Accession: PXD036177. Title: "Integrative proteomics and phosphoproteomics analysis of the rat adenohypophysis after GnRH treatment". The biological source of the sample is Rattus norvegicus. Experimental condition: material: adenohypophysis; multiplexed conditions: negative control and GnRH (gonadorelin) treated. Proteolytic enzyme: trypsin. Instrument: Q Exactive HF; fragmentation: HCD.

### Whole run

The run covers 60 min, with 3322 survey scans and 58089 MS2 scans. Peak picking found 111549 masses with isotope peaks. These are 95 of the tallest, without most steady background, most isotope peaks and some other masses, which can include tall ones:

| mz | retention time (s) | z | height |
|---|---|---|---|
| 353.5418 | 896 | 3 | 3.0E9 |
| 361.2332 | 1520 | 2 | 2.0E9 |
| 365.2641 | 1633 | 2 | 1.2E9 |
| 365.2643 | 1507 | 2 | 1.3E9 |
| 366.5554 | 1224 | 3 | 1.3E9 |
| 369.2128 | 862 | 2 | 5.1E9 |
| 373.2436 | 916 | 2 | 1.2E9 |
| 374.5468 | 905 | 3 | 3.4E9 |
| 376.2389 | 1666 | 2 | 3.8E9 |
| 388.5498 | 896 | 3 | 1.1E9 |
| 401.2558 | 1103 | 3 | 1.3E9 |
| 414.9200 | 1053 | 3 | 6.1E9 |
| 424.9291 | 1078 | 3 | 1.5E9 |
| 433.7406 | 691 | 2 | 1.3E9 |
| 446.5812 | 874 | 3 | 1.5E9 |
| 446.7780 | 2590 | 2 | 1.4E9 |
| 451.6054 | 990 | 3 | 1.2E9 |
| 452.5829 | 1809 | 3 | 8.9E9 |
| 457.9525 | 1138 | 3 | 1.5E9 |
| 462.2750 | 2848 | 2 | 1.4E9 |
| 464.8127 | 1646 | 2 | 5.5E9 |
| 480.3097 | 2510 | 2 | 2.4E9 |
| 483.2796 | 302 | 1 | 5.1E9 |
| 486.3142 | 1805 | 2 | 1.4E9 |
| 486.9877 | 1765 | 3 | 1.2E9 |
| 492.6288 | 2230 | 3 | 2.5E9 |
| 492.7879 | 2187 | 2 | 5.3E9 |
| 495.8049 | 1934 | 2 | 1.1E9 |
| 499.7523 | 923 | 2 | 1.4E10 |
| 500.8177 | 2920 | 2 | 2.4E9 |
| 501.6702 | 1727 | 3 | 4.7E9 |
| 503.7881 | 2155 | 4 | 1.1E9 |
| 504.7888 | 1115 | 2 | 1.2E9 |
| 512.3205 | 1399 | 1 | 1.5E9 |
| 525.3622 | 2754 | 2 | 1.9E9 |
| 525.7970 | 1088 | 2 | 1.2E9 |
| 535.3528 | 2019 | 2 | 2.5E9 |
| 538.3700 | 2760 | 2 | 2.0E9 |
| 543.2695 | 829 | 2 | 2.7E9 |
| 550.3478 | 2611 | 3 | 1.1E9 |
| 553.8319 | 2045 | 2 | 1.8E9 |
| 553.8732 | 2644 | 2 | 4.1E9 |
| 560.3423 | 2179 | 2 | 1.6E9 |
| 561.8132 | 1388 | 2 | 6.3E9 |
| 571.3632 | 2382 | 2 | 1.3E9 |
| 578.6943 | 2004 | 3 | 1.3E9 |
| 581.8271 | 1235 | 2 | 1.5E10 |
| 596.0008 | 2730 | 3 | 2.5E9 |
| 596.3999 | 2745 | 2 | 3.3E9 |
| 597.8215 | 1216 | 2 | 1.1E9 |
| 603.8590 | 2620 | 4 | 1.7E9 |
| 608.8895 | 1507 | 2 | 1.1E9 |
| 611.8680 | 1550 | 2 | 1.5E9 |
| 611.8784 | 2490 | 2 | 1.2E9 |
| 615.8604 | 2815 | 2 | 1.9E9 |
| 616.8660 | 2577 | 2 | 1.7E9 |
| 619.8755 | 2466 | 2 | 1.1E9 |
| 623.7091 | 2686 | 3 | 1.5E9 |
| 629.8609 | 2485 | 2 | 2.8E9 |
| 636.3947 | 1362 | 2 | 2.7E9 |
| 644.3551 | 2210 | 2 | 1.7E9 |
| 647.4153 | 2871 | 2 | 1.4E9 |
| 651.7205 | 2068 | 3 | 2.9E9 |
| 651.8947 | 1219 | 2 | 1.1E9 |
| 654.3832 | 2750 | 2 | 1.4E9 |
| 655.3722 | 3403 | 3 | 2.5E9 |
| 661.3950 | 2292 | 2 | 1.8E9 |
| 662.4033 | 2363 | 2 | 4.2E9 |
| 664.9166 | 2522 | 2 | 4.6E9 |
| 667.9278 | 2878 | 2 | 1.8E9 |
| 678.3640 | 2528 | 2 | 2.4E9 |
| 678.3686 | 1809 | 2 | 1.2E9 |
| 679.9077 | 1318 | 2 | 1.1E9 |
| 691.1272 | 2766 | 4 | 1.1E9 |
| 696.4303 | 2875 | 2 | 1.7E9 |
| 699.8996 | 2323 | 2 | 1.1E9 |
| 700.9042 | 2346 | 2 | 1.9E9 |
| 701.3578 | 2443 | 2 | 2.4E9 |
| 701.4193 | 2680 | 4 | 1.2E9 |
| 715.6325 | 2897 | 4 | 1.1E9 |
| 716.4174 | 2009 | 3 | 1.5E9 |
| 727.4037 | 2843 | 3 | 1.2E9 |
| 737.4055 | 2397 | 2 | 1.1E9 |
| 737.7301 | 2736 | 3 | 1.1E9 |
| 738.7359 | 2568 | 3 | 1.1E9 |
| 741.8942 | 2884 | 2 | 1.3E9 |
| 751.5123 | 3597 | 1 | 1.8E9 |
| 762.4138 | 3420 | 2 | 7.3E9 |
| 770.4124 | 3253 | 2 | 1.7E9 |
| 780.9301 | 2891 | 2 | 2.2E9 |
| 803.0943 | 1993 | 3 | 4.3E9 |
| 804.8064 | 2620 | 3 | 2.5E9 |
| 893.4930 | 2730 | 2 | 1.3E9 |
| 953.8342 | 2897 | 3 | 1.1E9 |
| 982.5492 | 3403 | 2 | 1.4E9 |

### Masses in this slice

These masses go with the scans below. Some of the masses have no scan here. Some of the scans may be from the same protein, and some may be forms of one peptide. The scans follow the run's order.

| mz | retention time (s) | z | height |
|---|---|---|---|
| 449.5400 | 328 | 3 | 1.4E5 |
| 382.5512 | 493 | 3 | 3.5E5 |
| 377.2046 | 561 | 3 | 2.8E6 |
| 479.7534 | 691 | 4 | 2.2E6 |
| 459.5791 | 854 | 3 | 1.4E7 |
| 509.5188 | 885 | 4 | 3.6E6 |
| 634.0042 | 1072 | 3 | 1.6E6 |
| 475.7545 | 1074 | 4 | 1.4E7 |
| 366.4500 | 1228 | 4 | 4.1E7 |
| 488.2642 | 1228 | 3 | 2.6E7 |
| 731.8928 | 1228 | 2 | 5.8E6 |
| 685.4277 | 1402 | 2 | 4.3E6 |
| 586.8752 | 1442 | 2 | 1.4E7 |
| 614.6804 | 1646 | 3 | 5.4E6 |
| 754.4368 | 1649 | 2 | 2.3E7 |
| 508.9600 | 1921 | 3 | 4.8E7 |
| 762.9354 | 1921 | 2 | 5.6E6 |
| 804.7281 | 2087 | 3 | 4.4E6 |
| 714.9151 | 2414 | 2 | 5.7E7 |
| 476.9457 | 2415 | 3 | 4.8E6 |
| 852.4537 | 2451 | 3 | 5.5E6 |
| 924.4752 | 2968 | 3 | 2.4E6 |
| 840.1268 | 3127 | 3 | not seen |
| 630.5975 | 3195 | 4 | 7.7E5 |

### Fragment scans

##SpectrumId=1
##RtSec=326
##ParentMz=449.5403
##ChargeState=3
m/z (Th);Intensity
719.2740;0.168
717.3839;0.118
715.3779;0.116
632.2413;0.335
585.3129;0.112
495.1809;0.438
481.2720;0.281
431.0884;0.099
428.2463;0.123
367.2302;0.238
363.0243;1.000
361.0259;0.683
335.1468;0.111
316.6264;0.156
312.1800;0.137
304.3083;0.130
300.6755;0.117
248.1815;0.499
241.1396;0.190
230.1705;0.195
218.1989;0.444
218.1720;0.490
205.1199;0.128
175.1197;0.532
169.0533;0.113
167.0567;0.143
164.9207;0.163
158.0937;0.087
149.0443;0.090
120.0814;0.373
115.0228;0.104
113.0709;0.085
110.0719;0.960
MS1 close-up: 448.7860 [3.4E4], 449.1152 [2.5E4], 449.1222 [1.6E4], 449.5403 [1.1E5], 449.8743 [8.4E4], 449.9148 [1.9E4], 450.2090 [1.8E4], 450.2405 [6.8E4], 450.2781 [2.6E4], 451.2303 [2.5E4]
What each peak is:
- 175.12: y1 +R
- 335.15: y2 +C[Carbamidomethyl]
- 495.18: y3 +C[Carbamidomethyl]
- 632.24: y4 +H
- 316.63: y4 2+
- 719.27: y5 +S
- 367.23: b1 +[TMT6plex]-H
- 481.27: b2 +N
- 241.14: b2 2+
- 715.38: b4 +FS
- 158.09: y1-NH3
- 110.07: imm. H
- 120.08: imm. F
- 230.17: whole tag
Candidates:
1. [TMT6plex]-HNFSHC[Carbamidomethyl]C[Carbamidomethyl]R, very high, 99%
From: Afamin (Afm, P36953)

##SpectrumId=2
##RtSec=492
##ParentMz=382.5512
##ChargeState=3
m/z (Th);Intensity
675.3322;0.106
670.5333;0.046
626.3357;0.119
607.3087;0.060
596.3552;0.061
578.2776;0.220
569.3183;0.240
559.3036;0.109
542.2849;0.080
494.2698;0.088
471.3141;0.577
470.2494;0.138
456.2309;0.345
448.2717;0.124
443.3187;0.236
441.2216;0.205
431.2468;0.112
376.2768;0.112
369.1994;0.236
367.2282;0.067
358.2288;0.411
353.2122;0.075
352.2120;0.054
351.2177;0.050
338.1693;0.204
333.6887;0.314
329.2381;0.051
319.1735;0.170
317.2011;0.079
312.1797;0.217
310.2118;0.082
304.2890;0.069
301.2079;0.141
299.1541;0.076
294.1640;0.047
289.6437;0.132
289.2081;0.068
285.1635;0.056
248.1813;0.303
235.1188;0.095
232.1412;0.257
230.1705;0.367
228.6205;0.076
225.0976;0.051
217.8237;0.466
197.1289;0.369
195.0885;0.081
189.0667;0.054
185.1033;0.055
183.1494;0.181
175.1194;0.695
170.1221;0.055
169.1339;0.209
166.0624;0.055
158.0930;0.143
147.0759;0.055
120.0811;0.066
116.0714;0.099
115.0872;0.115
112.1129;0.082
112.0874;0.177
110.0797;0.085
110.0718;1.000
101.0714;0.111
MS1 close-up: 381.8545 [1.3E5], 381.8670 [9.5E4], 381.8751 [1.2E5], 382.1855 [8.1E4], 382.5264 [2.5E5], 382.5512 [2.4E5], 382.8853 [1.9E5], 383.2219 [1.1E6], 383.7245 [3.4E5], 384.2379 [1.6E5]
What each peak is:
- 175.12: y1 +R
- 312.18: y2 +H
- 441.22: y3 +E
- 578.28: y4 +H
- 289.64: y4 2+
- 675.33: y5 +P
- 338.17: y5 2+
- 301.21: b1 +[TMT6plex]-A
- 358.23: b2 +G
- 471.31: b3 +I
- 353.21: b5 2+ +PH
- 158.09: y1-NH3
- 443.32: a3
- 235.12: internal-PH
- 110.07: imm. H
- 112.09: imm. R-NH3
- 230.17: whole tag
Candidates:
1. [TMT6plex]-AGIPHEHR, very high, 99%
From: TBC1 domain family, member 2B (Tbc1d2b, A0A8I6ALB6)

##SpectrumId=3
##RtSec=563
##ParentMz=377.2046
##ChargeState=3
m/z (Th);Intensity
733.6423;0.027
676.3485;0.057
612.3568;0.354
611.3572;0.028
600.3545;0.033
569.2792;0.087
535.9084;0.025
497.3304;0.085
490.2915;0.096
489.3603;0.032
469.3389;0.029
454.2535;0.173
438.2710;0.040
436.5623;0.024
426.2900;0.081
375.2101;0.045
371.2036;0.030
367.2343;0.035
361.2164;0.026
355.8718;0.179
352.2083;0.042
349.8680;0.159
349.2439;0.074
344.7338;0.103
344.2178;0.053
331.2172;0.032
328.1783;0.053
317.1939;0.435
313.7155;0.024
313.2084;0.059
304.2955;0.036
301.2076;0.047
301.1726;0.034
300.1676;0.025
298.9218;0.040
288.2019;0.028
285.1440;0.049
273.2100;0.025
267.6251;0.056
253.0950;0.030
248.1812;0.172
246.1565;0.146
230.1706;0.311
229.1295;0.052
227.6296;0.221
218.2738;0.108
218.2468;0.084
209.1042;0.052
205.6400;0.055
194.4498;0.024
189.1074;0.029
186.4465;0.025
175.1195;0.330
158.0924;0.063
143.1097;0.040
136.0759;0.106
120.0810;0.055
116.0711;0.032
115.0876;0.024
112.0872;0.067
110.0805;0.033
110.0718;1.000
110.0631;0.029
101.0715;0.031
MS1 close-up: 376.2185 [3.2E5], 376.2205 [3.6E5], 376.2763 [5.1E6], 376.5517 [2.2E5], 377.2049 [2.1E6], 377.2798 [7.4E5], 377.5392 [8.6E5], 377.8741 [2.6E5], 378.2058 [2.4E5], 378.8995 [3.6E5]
What each peak is:
- 175.12: y1 +R
- 246.16: y2 +A
- 317.19: y3 +A
- 454.25: y4 +H
- 227.63: y4 2+
- 569.28: y5 +D
- 285.14: y5 2+
- 490.29: b2 +[TMT6plex]-M[Oxidation]L
- 676.35: b4 +AD
- 158.09: y1-NH3
- 229.13: y2-NH3
- 300.17: y3-NH3
- 426.29: b2-CH4SO
- 497.33: b3-CH4SO
- 612.36: b4-CH4SO
- 355.87: p-CH4SO 3+
- 371.20: p-H2O 3+
- 209.10: internal-HA
- 253.10: internal-DH
- 110.07: imm. H
- 112.09: imm. R-NH3
- 230.17: whole tag
Candidates:
1. [TMT6plex]-M[Oxidation]LADHAAR, very high, 99%
From: Exportin-1 (Xpo1, Q80U96)

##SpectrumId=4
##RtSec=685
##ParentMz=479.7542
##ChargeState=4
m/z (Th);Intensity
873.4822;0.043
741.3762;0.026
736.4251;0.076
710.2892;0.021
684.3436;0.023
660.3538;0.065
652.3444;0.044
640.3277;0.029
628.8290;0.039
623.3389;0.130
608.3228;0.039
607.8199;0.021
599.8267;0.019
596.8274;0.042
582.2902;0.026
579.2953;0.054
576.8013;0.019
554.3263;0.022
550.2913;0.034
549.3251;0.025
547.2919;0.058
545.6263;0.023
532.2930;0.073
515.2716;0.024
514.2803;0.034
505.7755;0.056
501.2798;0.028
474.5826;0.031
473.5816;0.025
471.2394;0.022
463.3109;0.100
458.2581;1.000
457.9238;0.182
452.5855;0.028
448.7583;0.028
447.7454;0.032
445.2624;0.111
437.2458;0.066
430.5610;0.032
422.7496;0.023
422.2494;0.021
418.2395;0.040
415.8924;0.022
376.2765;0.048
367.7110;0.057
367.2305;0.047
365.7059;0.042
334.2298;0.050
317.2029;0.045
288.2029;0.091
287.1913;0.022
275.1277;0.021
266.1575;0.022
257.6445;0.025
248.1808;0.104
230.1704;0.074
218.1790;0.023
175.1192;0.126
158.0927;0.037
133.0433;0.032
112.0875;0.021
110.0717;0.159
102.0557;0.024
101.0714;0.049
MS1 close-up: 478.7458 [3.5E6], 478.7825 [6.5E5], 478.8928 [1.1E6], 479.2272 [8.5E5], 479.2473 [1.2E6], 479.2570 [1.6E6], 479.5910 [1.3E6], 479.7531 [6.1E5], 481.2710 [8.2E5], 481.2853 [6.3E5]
What each peak is:
- 376.28: y1 +K[TMT6plex]
- 463.31: y2 +S
- 623.34: y3 +C[Carbamidomethyl]
- 736.43: y4 +I
- 873.48: y5 +H
- 437.25: y5 2+
- 505.78: y6 2+ +H
- 579.30: y7 2+ +M[Oxidation]
- 628.83: y8 2+ +V
- 317.20: b1 +[TMT6plex]-S
- 445.26: b2 +Q
- 532.29: b3 +S
- 660.35: b4 +Q
- 547.29: y7-CH4SO 2+
- 596.83: y8-CH4SO 2+
- 684.34: y9-NH3 2+
- 514.28: b3-H2O
- 515.27: b3-NH3
- 101.07: imm. Q
- 110.07: imm. H
- 133.04: imm. C(cam)
- 230.17: whole tag
Candidates:
1. [TMT6plex]-SQSQVM[Oxidation]HHIC[Carbamidomethyl]SK[TMT6plex], very high, 99%
From: Afamin (Afm, P36953)

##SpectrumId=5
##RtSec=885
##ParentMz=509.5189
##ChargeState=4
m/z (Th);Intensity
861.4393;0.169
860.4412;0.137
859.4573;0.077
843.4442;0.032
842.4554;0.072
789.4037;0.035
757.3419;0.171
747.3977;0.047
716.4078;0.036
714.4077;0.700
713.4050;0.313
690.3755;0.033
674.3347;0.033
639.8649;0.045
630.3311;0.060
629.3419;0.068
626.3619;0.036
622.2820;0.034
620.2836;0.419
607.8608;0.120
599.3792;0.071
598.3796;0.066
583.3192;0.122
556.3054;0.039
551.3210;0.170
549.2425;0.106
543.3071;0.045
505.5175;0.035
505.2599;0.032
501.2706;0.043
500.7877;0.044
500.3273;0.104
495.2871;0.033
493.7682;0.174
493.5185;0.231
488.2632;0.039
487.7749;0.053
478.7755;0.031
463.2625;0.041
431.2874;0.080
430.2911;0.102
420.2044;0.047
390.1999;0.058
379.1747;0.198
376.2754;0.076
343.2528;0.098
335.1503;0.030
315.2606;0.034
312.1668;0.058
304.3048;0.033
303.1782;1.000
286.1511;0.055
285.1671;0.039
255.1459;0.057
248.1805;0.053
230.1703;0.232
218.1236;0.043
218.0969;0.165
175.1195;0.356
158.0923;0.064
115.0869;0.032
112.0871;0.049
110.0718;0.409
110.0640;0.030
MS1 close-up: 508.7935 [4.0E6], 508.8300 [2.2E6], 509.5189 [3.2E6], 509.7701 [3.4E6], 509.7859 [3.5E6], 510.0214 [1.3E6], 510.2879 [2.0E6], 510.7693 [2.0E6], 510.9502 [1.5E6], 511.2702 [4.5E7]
What each peak is:
- 175.12: y1 +R
- 420.20: y3 +NM
- 549.24: y4 +E
- 620.28: y5 +A
- 757.34: y6 +H
- 379.17: y6 2+
- 583.32: b6 2+
- 639.86: b7 2+ +I
- 158.09: y1-NH3
- 493.52: p-CH4SO 4+
- 505.26: p-NH3 4+
- 110.07: imm. H
- 112.09: imm. R-NH3
- 230.17: whole tag
- 493.77: p-CH4SO 4+ M+1
Candidates:
1. [TMT6plex]-K[TMT6plex]TTNDM[Oxidation]IHAENMR, very high, 99%
From: Moesin (Msn, O35763)

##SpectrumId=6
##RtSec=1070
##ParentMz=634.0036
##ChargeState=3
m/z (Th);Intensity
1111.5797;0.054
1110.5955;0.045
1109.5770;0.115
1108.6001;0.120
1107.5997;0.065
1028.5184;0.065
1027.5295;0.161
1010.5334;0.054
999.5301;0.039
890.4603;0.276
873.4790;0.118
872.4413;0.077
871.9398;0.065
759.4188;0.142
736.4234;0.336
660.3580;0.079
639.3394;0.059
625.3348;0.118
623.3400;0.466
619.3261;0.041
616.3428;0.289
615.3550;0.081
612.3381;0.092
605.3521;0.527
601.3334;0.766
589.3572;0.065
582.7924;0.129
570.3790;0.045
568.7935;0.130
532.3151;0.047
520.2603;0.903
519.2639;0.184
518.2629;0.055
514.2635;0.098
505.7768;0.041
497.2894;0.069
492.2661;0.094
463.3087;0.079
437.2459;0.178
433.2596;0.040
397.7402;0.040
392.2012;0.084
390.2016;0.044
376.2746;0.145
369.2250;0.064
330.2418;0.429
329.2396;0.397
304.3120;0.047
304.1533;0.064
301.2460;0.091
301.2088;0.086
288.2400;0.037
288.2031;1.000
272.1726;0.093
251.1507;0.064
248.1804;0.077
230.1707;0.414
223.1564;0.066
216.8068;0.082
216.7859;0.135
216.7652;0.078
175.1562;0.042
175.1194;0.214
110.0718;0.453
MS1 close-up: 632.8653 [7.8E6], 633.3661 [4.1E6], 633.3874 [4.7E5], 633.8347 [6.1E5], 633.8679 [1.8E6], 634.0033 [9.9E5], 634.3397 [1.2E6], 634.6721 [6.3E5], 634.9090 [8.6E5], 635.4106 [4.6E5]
Against scan 4, this peptide measures about 16.00 Da lighter. The peaks in common include scan 4's b4, y1, y2, y3, y4, y5, y5 2+ and y6 2+.
What each peak is:
- 376.27: y1 +K[TMT6plex]
- 463.31: y2 +S
- 623.34: y3 +C[Carbamidomethyl]
- 736.42: y4 +I
- 873.48: y5 +H
- 437.25: y5 2+
- 1010.53: y6 +H
- 505.78: y6 2+
- 660.36: b4
- 759.42: b5 +V
- 890.46: b6 +M
- 1027.53: b7 +H
- 514.26: b7 2+
- 582.79: b8 2+ +H
- 639.34: b9 2+ +I
- 223.16: y2-H2O 2+
- 872.44: b6-H2O
- 999.53: a7
- 110.07: imm. H
- 230.17: whole tag
Candidates:
1. [TMT6plex]-SQSQVMHHIC[Carbamidomethyl]SK[TMT6plex], very high, 99%
From: Afamin (Afm, P36953)

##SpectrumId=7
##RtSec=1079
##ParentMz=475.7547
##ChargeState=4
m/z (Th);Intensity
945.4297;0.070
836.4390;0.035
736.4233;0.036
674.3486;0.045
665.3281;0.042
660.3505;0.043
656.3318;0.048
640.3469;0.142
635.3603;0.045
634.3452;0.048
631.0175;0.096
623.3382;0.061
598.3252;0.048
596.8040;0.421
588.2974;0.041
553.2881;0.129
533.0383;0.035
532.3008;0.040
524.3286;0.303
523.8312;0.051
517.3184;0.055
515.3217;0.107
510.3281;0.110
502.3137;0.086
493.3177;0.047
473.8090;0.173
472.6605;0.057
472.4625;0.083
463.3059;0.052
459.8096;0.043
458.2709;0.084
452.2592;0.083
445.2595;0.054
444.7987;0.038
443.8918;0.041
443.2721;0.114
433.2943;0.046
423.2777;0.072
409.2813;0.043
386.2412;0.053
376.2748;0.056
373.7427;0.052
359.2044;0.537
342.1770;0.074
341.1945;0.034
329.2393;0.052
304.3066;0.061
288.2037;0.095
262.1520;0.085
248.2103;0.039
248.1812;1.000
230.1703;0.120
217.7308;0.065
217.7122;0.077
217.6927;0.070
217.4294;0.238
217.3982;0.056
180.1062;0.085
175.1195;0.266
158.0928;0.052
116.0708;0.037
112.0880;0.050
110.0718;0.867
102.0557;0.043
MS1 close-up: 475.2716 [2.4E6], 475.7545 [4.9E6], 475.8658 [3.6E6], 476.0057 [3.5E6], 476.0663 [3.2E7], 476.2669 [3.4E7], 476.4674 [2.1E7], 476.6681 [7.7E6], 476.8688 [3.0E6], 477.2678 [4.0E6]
Same neutral mass as scan 6, at another charge and at about the same time. The peaks in common include scan 6's b4, y1, y2, y3 and y4.
What each peak is:
- 376.27: y1 +K[TMT6plex]
- 463.31: y2 +S
- 623.34: y3 +C[Carbamidomethyl]
- 736.42: y4 +I
- 445.26: b2 +[TMT6plex]-SQ
- 660.35: b4 +SQ
- 110.07: imm. H
- 230.17: whole tag
Candidates:
1. [TMT6plex]-SQSQVMHHIC[Carbamidomethyl]SK[TMT6plex], very high, 99%
From: Afamin (Afm, P36953)

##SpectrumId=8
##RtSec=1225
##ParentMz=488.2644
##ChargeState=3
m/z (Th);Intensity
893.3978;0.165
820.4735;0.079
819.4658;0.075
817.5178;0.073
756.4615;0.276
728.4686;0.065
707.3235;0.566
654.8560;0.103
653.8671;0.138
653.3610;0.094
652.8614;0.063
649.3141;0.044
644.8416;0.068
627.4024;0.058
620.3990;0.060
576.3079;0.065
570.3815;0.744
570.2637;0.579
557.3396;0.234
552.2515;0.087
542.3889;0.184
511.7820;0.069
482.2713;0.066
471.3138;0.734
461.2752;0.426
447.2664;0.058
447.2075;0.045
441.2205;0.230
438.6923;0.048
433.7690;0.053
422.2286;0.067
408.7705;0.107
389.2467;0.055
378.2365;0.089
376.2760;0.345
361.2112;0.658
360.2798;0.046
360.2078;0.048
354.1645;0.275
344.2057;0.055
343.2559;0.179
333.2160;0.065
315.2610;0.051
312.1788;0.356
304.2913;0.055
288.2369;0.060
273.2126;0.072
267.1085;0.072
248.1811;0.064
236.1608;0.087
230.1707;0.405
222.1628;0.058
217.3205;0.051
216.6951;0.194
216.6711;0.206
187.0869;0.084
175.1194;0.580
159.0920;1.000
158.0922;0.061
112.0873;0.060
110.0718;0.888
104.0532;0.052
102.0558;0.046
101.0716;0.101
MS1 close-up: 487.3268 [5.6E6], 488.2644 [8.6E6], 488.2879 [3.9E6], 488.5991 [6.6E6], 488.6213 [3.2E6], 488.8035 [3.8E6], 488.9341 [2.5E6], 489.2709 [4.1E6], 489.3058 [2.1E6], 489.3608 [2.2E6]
What each peak is:
- 175.12: y1 +R
- 312.18: y2 +H
- 441.22: y3 +E
- 570.26: y4 +E
- 707.32: y5 +H
- 354.16: y5 2+
- 893.40: y6 +W
- 447.21: y6 2+
- 343.26: b1 +[TMT6plex]-I
- 471.31: b2 +Q
- 570.38: b3 +V
- 756.46: b4 +W
- 447.27: b5 2+ +H
- 511.78: b6 2+ +E
- 576.31: b7 2+ +E
- 644.84: b8 2+ +H
- 158.09: y1-NH3
- 552.25: y4-H2O
- 438.69: y6-NH3 2+
- 315.26: a1
- 542.39: a3
- 728.47: a4
- 267.11: internal-HE
- 101.07: imm. Q
- 102.06: imm. E
- 110.07: imm. H
- 112.09: imm. R-NH3
- 159.09: imm. W
- 230.17: whole tag
Candidates:
1. [TMT6plex]-IQVWHEEHR, very high, 99%
From: Moesin (Msn, O35763)

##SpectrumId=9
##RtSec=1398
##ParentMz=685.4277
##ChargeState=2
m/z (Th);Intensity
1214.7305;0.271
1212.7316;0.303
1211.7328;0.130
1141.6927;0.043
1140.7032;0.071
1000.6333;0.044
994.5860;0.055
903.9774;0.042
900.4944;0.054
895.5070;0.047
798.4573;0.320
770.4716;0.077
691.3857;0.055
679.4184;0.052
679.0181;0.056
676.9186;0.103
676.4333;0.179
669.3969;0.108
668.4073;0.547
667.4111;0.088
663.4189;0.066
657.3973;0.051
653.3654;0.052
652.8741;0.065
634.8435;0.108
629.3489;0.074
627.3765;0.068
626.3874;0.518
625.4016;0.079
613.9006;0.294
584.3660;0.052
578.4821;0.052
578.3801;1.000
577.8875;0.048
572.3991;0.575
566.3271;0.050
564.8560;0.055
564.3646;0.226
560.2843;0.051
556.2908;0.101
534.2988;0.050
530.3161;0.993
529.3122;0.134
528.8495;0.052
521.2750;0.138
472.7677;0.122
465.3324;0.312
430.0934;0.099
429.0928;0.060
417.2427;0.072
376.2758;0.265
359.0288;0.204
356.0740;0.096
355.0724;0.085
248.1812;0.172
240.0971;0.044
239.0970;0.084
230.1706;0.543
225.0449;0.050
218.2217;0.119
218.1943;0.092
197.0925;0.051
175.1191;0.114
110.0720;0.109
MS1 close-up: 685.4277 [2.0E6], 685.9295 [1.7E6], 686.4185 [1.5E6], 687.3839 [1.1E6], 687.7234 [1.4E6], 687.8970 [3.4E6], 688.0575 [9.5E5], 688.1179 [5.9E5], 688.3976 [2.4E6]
What each peak is:
- 376.28: y1 +K[TMT6plex]
- 572.40: y3 +PV
- 465.33: y4 2+ +K[TMT6plex]
- 578.38: y6 2+ +PE
- 613.90: y7 2+ +A
- 798.46: b5
- 895.51: b6 +P
- 994.59: b7 +V
- 197.09: b2-H2O
- 676.92: p-NH3 2+
- 584.37: internal-PEK[TMT6plex]
- 230.17: whole tag
Candidates:
1. [Acetyl]-TAPEK[TMT6plex]PVK[TMT6plex], very high, 99%
From: Sp3 transcription factor (Sp3, A0A8I6A0B6)

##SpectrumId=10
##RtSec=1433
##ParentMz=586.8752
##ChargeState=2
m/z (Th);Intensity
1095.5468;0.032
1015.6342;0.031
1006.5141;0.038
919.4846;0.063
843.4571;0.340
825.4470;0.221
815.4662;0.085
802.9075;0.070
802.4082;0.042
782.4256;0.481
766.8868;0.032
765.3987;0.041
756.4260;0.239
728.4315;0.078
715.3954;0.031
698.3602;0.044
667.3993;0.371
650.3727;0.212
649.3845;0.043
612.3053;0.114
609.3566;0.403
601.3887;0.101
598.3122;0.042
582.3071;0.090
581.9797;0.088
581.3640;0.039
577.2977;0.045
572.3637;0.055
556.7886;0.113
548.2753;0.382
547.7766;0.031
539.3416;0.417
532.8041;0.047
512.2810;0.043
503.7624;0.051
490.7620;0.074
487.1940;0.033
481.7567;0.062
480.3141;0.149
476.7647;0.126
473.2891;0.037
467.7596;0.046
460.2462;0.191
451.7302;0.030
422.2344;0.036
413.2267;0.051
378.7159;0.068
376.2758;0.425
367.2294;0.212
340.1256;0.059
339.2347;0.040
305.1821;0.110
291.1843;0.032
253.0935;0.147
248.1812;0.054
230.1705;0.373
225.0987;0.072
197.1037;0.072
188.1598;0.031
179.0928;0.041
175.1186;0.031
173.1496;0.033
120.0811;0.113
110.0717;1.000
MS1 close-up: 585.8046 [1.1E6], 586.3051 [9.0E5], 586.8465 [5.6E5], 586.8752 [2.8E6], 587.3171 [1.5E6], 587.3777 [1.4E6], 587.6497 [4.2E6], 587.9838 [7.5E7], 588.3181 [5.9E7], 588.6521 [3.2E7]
What each peak is: no ion series assigned
Candidates: none found

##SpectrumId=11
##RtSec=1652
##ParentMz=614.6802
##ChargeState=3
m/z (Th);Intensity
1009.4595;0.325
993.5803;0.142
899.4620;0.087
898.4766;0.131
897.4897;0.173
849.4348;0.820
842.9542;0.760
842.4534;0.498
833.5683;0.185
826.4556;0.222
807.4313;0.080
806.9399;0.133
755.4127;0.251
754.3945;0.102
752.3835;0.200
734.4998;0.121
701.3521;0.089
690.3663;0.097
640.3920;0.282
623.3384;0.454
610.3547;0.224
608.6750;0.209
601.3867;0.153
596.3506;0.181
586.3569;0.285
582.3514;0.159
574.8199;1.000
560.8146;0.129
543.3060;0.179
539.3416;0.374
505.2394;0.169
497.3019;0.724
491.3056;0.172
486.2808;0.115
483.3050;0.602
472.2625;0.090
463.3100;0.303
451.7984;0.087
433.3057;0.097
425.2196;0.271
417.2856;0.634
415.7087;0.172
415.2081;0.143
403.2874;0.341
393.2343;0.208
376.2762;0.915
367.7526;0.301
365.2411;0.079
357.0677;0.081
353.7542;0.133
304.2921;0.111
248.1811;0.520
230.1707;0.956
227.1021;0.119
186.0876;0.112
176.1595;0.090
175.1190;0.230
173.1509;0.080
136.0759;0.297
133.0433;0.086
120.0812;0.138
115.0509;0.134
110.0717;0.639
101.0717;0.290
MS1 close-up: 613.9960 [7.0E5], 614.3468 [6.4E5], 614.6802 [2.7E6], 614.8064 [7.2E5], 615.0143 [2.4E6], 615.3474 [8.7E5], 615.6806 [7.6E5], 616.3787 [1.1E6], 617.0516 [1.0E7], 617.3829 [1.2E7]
What each peak is:
- 376.28: y1 +K[TMT6plex]
- 463.31: y2 +S
- 623.34: y3 +C[Carbamidomethyl]
- 752.38: y4 +E
- 849.43: y5 +P
- 425.22: y5 2+
- 1009.46: y6 +C[Carbamidomethyl]
- 505.24: y6 2+
- 734.50: b2 +[TMT6plex]-K[TMT6plex]F
- 367.75: b2 2+
- 833.57: b3 +V
- 417.29: b3 2+
- 993.58: b4 +C[Carbamidomethyl]
- 497.30: b4 2+
- 610.35: b6 2+ +PE
- 690.37: b7 2+ +C[Carbamidomethyl]
- 608.68: p-H2O 3+
- 120.08: imm. F
- 133.04: imm. C(cam)
- 230.17: whole tag
Candidates:
1. [TMT6plex]-K[TMT6plex]FVC[Carbamidomethyl]PEC[Carbamidomethyl]SK[TMT6plex], very high, 99%
From: Sp3 transcription factor (Sp3, A0A8I6A0B6)

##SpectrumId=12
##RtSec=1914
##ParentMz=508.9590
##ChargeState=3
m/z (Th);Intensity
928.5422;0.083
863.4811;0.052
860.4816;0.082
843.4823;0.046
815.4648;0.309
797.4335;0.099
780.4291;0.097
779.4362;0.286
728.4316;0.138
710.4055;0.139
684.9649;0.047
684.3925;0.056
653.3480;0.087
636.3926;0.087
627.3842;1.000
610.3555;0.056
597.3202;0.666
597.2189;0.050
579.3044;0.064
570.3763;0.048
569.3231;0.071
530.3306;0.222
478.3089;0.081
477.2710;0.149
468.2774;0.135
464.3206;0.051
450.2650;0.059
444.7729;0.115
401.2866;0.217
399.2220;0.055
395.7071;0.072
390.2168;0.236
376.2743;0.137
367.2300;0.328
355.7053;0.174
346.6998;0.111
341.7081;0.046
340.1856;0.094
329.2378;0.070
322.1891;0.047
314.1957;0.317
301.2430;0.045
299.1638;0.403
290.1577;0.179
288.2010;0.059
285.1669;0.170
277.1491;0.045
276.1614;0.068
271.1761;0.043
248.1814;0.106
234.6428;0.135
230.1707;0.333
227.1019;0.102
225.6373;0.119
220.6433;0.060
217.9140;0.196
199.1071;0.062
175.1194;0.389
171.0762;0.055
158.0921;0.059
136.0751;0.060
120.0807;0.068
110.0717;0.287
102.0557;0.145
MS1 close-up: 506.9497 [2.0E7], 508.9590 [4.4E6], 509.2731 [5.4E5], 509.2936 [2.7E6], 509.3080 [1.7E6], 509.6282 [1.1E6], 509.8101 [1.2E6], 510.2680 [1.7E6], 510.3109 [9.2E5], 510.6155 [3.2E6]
What each peak is:
- 175.12: y1 +R
- 288.20: y2 +L
- 401.29: y3 +L
- 530.33: y4 +E
- 627.38: y5 +P
- 314.20: y5 2+
- 728.43: y6 +T
- 815.46: y7 +S
- 928.54: y8 +L
- 367.23: b1 +[TMT6plex]-H
- 468.28: b2 +T
- 234.64: b2 2+
- 597.32: b3 +E
- 299.16: b3 2+
- 710.41: b4 +L
- 355.71: b4 2+
- 797.43: b5 +S
- 399.22: b5 2+
- 158.09: y1-NH3
- 271.18: y2-NH3
- 610.36: y5-NH3
- 450.27: b2-H2O
- 225.64: b2-H2O 2+
- 579.30: b3-H2O
- 290.16: b3-H2O 2+
- 346.70: b4-H2O 2+
- 390.22: b5-H2O 2+
- 569.32: a3
- 199.11: internal-TP
- 227.10: internal-PE
- 340.19: internal-PEL
- 102.06: imm. E
- 110.07: imm. H
- 230.17: whole tag
Candidates:
1. [TMT6plex]-HTELSTPELLR, very high, 99%
From: Afamin (Afm, P36953)

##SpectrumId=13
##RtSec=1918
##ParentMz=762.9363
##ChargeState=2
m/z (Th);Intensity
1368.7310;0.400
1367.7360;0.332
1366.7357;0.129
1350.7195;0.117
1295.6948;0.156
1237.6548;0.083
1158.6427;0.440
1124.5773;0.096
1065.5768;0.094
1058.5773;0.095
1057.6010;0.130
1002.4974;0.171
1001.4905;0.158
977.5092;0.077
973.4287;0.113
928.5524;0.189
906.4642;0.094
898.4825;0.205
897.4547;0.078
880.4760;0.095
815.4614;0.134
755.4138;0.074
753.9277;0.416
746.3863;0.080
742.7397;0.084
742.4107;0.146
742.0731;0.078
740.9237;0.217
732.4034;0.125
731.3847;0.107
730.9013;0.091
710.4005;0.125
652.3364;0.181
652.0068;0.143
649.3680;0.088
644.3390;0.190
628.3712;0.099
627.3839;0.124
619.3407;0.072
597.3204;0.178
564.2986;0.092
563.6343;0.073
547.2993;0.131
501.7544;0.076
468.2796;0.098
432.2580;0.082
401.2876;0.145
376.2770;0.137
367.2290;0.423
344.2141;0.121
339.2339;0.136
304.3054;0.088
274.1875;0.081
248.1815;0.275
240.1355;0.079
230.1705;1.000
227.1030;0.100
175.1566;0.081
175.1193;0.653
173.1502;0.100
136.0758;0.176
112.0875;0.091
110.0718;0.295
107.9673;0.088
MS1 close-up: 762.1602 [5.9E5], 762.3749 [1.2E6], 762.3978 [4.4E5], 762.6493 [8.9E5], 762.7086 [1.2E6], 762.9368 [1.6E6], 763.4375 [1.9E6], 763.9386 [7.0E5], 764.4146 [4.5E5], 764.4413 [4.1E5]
The same neutral mass as scan 12, in a different charge state and at about the same time. Shared peaks include scan 12's b2, b3, b4, y1, y3, y5, y7 and y8.
What each peak is:
- 175.12: y1 +R
- 401.29: y3 +LL
- 627.38: y5 +PE
- 815.46: y7 +ST
- 928.55: y8 +L
- 1057.60: y9 +E
- 1158.64: y10 +T
- 367.23: b1 +[TMT6plex]-H
- 468.28: b2 +T
- 597.32: b3 +E
- 710.40: b4 +L
- 898.48: b6 +ST
- 1124.58: b8 +PE
- 1237.65: b9 +L
- 619.34: b9 2+
- 880.48: b6-H2O
- 977.51: b7-H2O
- 339.23: a1
- 753.93: p-H2O 2+
- 110.07: imm. H
- 112.09: imm. R-NH3
- 230.17: whole tag
Candidates:
1. [TMT6plex]-HTELSTPELLR, very high, 99%
From: Afamin (Afm, P36953)

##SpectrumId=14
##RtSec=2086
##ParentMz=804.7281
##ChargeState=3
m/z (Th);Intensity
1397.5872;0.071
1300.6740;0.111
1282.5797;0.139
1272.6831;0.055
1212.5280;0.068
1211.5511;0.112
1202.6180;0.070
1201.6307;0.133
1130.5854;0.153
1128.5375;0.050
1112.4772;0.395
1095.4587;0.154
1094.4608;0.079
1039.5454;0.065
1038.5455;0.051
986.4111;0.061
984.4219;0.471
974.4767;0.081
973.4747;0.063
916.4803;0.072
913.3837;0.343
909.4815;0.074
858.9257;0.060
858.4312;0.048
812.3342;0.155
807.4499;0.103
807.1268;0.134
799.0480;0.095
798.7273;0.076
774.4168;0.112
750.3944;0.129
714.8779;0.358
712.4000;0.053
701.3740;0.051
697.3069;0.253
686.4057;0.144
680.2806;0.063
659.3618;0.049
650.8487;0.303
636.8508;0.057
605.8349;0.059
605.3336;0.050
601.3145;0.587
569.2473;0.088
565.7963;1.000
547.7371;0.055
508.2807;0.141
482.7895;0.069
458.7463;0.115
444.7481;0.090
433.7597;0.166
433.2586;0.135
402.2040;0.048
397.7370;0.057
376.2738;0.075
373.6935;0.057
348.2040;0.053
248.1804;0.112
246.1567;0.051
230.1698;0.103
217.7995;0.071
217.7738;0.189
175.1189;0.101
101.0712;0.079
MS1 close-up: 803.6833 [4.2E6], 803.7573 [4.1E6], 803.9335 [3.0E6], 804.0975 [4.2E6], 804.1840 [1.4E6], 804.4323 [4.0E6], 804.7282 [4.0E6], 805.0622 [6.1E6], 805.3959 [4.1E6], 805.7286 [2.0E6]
What each peak is:
- 175.12: y1 +R
- 246.16: y2 +A
- 569.25: y4 +YC[Carbamidomethyl]
- 697.31: y5 +Q
- 812.33: y6 +D
- 913.38: y7 +T
- 984.42: y8 +A
- 1112.48: y9 +Q
- 1211.55: y10 +V
- 1282.58: y11 +A
- 1397.59: y12 +D
- 373.69: b4 2+
- 402.20: b5 2+ +G
- 916.48: b6 +L
- 458.75: b6 2+
- 508.28: b7 2+ +V
- 1130.59: b8 +D
- 565.80: b8 2+
- 1201.63: b9 +A
- 601.31: b9 2+
- 1300.67: b10 +V
- 650.85: b10 2+
- 714.88: b11 2+ +Q
- 750.39: b12 2+ +A
- 858.43: b14 2+ +TD
- 680.28: y5-NH3
- 1094.46: y9-H2O
- 1095.46: y9-NH3
- 547.74: y9-H2O 2+
- 1272.68: a10
- 798.73: p-H2O 3+
- 799.05: p-NH3 3+
- 101.07: imm. Q
- 230.17: whole tag
- 858.93: b14 2+ M+1
Candidates:
1. [TMT6plex]-RC[Carbamidomethyl]AEGLVDAVQATDQYC[Carbamidomethyl]AR, very high, 99%
From: Conserved oligomeric Golgi complex subunit 1 (Cog1, A0A8I6AFV4)

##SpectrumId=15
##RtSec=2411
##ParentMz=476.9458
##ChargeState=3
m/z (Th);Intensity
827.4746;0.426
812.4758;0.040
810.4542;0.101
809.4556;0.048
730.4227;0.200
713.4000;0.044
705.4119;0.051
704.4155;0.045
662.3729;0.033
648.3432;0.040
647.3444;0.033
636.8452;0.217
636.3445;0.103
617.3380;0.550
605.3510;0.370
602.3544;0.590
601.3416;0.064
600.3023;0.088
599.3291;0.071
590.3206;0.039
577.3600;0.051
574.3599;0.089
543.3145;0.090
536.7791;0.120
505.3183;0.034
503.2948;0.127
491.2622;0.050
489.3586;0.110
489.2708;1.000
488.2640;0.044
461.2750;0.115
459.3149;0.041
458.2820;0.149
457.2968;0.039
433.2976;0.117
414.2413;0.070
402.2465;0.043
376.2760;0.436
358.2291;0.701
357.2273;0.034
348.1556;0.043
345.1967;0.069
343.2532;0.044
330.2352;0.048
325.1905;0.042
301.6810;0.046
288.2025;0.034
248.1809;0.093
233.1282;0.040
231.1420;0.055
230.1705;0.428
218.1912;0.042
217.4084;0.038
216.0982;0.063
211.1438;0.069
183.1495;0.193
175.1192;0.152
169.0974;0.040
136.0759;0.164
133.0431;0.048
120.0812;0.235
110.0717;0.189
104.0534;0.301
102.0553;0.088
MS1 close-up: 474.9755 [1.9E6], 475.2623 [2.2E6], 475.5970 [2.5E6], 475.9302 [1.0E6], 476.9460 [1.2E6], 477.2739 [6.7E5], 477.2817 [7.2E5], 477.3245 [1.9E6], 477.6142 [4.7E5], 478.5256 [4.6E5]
What each peak is:
- 175.12: y1 +R
- 288.20: y2 +I
- 402.25: y3 +N
- 503.29: y4 +T
- 617.34: y5 +N
- 730.42: y6 +L
- 827.47: y7 +P
- 414.24: y7 2+
- 358.23: b1 +[TMT6plex]-Q
- 489.27: b2 +M
- 602.35: b3 +L
- 599.33: y5-H2O
- 713.40: y6-NH3
- 810.45: y7-NH3
- 330.24: a1
- 461.28: a2
- 574.36: a3
- 183.15: internal-LP-CO
- 211.14: internal-LP
- 216.10: internal-NT
- 325.19: internal-PLN
- 104.05: imm. M
- 230.17: whole tag
Candidates:
1. [TMT6plex]-QMLPLNTNIR, very high, 99%
From: Exportin-1 (Xpo1, Q80U96)

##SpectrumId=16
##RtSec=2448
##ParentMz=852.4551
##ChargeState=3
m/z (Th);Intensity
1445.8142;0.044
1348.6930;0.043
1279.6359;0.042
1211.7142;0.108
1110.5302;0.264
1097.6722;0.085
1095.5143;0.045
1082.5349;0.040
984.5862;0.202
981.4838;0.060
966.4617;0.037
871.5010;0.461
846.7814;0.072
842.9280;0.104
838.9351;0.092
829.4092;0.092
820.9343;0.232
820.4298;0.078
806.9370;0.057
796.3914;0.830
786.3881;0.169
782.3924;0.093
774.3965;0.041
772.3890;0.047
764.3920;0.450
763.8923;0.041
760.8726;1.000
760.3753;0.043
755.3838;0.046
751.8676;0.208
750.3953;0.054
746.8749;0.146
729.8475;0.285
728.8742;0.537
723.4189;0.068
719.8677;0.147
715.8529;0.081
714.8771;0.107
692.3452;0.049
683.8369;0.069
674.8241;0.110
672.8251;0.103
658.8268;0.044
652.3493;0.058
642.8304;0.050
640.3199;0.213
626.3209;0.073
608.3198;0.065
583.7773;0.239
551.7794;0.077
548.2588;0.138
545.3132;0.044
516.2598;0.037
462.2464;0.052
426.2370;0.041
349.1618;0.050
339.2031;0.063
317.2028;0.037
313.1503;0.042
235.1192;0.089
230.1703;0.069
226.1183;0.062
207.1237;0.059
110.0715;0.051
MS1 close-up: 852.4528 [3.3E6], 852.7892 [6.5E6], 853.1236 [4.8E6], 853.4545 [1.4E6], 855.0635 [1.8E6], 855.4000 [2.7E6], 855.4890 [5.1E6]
What each peak is:
- 871.50: y8
- 984.59: y9 +L
- 1097.67: y10 +I
- 1211.71: y11 +N
- 1445.81: y13 +PH
- 723.42: y13 2+
- 317.20: b1 +[TMT6plex]-S
- 652.35: b4 +STF
- 981.48: b7 +NSQ
- 1110.53: b8 +E
- 672.83: b10 2+ +PH
- 729.85: b11 2+ +N
- 786.39: b12 2+ +I
- 842.93: b13 2+ +L
- 1082.53: a8
- 846.78: p-NH3 3+
- 349.16: internal-PHN
- 462.25: internal-PHNI
- 110.07: imm. H
- 230.17: whole tag
Candidates:
1. [TMT6plex]-SSTFNSQEPHNILPLASSQIR, high, 90%
From: Conserved oligomeric Golgi complex subunit 1 (Cog1, A0A8I6AFV4)

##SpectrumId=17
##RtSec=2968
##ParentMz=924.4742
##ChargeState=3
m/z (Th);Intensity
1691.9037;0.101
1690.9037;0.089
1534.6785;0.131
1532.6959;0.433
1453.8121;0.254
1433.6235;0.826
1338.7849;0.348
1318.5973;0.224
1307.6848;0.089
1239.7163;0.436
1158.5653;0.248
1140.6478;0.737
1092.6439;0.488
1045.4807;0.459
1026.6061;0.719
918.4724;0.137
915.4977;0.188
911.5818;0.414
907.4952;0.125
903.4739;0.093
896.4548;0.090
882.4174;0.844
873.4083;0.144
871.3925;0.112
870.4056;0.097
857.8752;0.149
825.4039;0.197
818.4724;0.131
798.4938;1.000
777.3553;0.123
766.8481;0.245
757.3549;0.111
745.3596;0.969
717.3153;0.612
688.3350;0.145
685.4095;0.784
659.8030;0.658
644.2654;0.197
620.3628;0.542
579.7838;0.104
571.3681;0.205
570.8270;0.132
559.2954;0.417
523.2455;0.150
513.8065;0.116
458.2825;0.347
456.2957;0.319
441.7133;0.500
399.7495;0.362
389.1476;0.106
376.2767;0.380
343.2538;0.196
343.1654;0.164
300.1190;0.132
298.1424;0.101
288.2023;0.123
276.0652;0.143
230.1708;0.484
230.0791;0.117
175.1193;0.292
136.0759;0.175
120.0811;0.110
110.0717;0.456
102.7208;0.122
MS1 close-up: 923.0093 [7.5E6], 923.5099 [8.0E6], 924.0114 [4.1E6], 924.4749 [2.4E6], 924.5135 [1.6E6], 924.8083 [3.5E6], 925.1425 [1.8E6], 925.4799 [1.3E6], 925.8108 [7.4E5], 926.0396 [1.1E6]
What each peak is:
- 175.12: y1 +R
- 559.30: y5
- 688.34: y6 +E
- 745.36: y7 +G
- 882.42: y8 +H
- 441.71: y8 2+
- 1045.48: y9 +Y
- 523.25: y9 2+
- 1158.57: y10 +L
- 579.78: y10 2+
- 1318.60: y11 +C[Carbamidomethyl]
- 659.80: y11 2+
- 1433.62: y12 +N[Deamidated]
- 717.32: y12 2+
- 1532.70: y13 +V
- 766.85: y13 2+
- 873.41: y15 2+ +NV
- 343.25: b1 +[TMT6plex]-L
- 458.28: b2 +D
- 571.37: b3 +I
- 685.41: b4 +N
- 798.49: b5 +L
- 911.58: b6 +L
- 1026.61: b7 +D
- 1140.65: b8 +N
- 1239.72: b9 +V
- 1338.78: b10 +V
- 1453.81: b11 +N[Deamidated]
- 918.47: p-H2O 3+
- 230.08: internal-DN
- 276.07: internal-N[Deamidated]C[Carbamidomethyl]
- 389.15: internal-N[Deamidated]C[Carbamidomethyl]L
- 110.07: imm. H
- 136.08: imm. Y
- 230.17: whole tag
Candidates:
1. [TMT6plex]-LDINLLDNVVN[Deamidated]C[Carbamidomethyl]LYHGEGAQQR, very high, 99%
From: Exportin-1 (Xpo1, Q80U96)

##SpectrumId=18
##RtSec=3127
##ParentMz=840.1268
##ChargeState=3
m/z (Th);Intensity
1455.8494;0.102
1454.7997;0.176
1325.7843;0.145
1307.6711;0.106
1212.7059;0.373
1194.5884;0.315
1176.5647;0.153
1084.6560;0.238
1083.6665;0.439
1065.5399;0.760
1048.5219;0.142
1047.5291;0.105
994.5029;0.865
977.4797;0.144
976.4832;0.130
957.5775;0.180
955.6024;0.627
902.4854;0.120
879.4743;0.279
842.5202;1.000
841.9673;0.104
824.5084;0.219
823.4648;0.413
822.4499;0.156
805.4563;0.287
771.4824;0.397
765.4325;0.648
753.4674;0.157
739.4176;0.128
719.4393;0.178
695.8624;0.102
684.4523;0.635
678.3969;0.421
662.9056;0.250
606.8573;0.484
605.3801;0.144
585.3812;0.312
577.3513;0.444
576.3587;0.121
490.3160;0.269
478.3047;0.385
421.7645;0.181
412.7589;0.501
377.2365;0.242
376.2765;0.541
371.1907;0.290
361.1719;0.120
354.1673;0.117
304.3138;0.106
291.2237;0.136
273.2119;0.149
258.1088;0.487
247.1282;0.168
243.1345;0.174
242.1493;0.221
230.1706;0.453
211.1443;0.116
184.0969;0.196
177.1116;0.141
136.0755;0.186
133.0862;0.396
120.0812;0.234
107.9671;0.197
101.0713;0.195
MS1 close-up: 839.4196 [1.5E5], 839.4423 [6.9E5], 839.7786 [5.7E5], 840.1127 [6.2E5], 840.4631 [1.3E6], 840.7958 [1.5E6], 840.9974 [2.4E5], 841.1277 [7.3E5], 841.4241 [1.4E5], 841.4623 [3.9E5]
What each peak is:
- 376.28: y1 +K[TMT6plex]
- 490.32: y2 +N
- 577.35: y3 +S
- 678.40: y4 +T
- 765.43: y5 +S
- 879.47: y6 +N
- 585.38: b3 +[TMT6plex]-ELL
- 684.45: b4 +V
- 771.48: b5 +S
- 842.52: b6 +A
- 955.60: b7 +L
- 1083.67: b8 +Q
- 1212.71: b9 +E
- 1325.78: b10 +L
- 976.48: y7-NH3
- 1047.53: y8-NH3
- 1176.56: y9-NH3
- 753.47: b5-H2O
- 824.51: b6-H2O
- 242.15: internal-LQ
- 243.13: internal-EL
- 258.11: internal-QE
- 371.19: internal-LQE
- 101.07: imm. Q
- 230.17: whole tag
- 977.48: y7-NH3 M+1
Candidates:
1. [TMT6plex]-ELLVSALQELEANNSTSNK[TMT6plex], high, 90%
From: Conserved oligomeric Golgi complex subunit 1 (Cog1, A0A8I6AFV4)

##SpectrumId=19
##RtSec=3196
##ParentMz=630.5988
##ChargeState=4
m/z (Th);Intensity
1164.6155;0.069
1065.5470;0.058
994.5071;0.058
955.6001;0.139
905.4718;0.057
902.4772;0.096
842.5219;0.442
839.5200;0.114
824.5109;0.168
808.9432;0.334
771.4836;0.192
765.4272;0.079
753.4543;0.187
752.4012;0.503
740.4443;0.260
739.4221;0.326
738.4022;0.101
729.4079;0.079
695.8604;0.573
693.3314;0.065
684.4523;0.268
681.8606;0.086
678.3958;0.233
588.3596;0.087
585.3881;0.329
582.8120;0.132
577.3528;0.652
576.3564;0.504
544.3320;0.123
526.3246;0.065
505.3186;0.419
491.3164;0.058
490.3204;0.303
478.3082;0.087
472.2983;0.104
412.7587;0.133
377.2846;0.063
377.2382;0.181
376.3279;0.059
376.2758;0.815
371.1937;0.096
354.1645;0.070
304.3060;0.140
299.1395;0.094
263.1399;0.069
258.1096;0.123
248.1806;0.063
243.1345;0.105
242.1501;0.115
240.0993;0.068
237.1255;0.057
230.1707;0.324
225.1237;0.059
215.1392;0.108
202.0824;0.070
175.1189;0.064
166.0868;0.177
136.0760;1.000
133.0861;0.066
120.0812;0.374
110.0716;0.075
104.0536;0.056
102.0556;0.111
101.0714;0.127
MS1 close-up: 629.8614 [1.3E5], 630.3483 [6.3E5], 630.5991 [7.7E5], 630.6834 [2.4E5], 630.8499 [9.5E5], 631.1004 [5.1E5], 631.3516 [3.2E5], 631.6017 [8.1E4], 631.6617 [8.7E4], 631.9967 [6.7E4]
Against scan 18, the neutral mass is about 1.01 Da heavier. The peaks in common include that scan's b5, b6, b7, y1, y2, y3, y4 and y5.
What each peak is:
- 376.28: y1 +K[TMT6plex]
- 490.32: y2 +N
- 577.35: y3 +S
- 678.40: y4 +T
- 765.43: y5 +S
- 994.51: y7 +N[Deamidated]N
- 1065.55: y8 +A
- 472.30: b2 +[TMT6plex]-EL
- 585.39: b3 +L
- 684.45: b4 +V
- 771.48: b5 +S
- 842.52: b6 +A
- 955.60: b7 +L
- 824.51: b6-H2O
- 371.19: internal-LQE
- 101.07: imm. Q
- 102.06: imm. E
- 230.17: whole tag
Candidates:
1. [TMT6plex]-ELLVSALQELEAN[Deamidated]NSTSNK[TMT6plex], low, 55%
2. [TMT6plex]-ELLVSALQELEANN[Deamidated]STSNK[TMT6plex], low, 40%
The fragments leave the site open.
From: Conserved oligomeric Golgi complex subunit 1 (Cog1, A0A8I6AFV4)

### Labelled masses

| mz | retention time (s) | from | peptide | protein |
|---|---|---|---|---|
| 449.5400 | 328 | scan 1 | [TMT6plex]-HNFSHC[Carbamidomethyl]C[Carbamidomethyl]R | Afm |
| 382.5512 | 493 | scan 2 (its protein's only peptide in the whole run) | [TMT6plex]-AGIPHEHR | Tbc1d2b (rests on one peptide) |
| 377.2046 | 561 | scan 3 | [TMT6plex]-M[Oxidation]LADHAAR | Xpo1 |
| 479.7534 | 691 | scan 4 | [TMT6plex]-SQSQVM[Oxidation]HHIC[Carbamidomethyl]SK[TMT6plex] | Afm |
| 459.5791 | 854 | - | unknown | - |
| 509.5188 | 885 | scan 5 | [TMT6plex]-K[TMT6plex]TTNDM[Oxidation]IHAENMR | Msn |
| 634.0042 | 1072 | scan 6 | [TMT6plex]-SQSQVMHHIC[Carbamidomethyl]SK[TMT6plex] | Afm |
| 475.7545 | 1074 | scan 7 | [TMT6plex]-SQSQVMHHIC[Carbamidomethyl]SK[TMT6plex] | Afm |
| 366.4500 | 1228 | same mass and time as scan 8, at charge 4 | [TMT6plex]-IQVWHEEHR | Msn |
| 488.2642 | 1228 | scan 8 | [TMT6plex]-IQVWHEEHR | Msn |
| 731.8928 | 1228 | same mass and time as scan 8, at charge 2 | [TMT6plex]-IQVWHEEHR | Msn |
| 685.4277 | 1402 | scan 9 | [Acetyl]-TAPEK[TMT6plex]PVK[TMT6plex] | Sp3 |
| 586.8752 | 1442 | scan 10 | unknown | - |
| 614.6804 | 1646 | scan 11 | [TMT6plex]-K[TMT6plex]FVC[Carbamidomethyl]PEC[Carbamidomethyl]SK[TMT6plex] | Sp3 |
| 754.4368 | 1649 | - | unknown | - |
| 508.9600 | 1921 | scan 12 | [TMT6plex]-HTELSTPELLR | Afm |
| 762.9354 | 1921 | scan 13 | [TMT6plex]-HTELSTPELLR | Afm |
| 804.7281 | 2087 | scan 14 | [TMT6plex]-RC[Carbamidomethyl]AEGLVDAVQATDQYC[Carbamidomethyl]AR | Cog1 |
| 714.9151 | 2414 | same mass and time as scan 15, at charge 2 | [TMT6plex]-QMLPLNTNIR | Xpo1 |
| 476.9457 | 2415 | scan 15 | [TMT6plex]-QMLPLNTNIR | Xpo1 |
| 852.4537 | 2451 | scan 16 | [TMT6plex]-SSTFNSQEPHNILPLASSQIR | Cog1 |
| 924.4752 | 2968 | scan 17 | [TMT6plex]-LDINLLDNVVN[Deamidated]C[Carbamidomethyl]LYHGEGAQQR | Xpo1 |
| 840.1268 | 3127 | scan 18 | [TMT6plex]-ELLVSALQELEANNSTSNK[TMT6plex] | Cog1 |
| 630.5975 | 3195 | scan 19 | [TMT6plex]-ELLVSALQELEAN[Deamidated]NSTSNK[TMT6plex] (site uncertain) | Cog1 |

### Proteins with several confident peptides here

- Scans 1, 4, 6, 7, 12 and 13: 3 peptides of Afamin (Afm, P36953). These scans cover residues 108-115, 280-291 and 362-372 of its 608 residues.
- Scans 3, 15 and 17: 3 peptides of Exportin-1 (Xpo1, Q80U96). These scans cover residues 7-14, 23-44 and 296-305 of its 1071 residues.
- Scans 5 and 8: 2 peptides of Moesin (Msn, O35763). These scans cover residues 172-180 and 538-550 of its 577 residues.
- Scans 9 and 11: 2 peptides of Sp3 transcription factor (Sp3, A0A8I6A0B6). These scans cover residues 2-9 and 680-688 of its 781 residues.
- Scans 14, 16, 18 and 19: 3 peptides of Conserved oligomeric Golgi complex subunit 1 (Cog1, A0A8I6AFV4). These scans cover residues 93-111, 464-482 and 910-930 of its 1002 residues.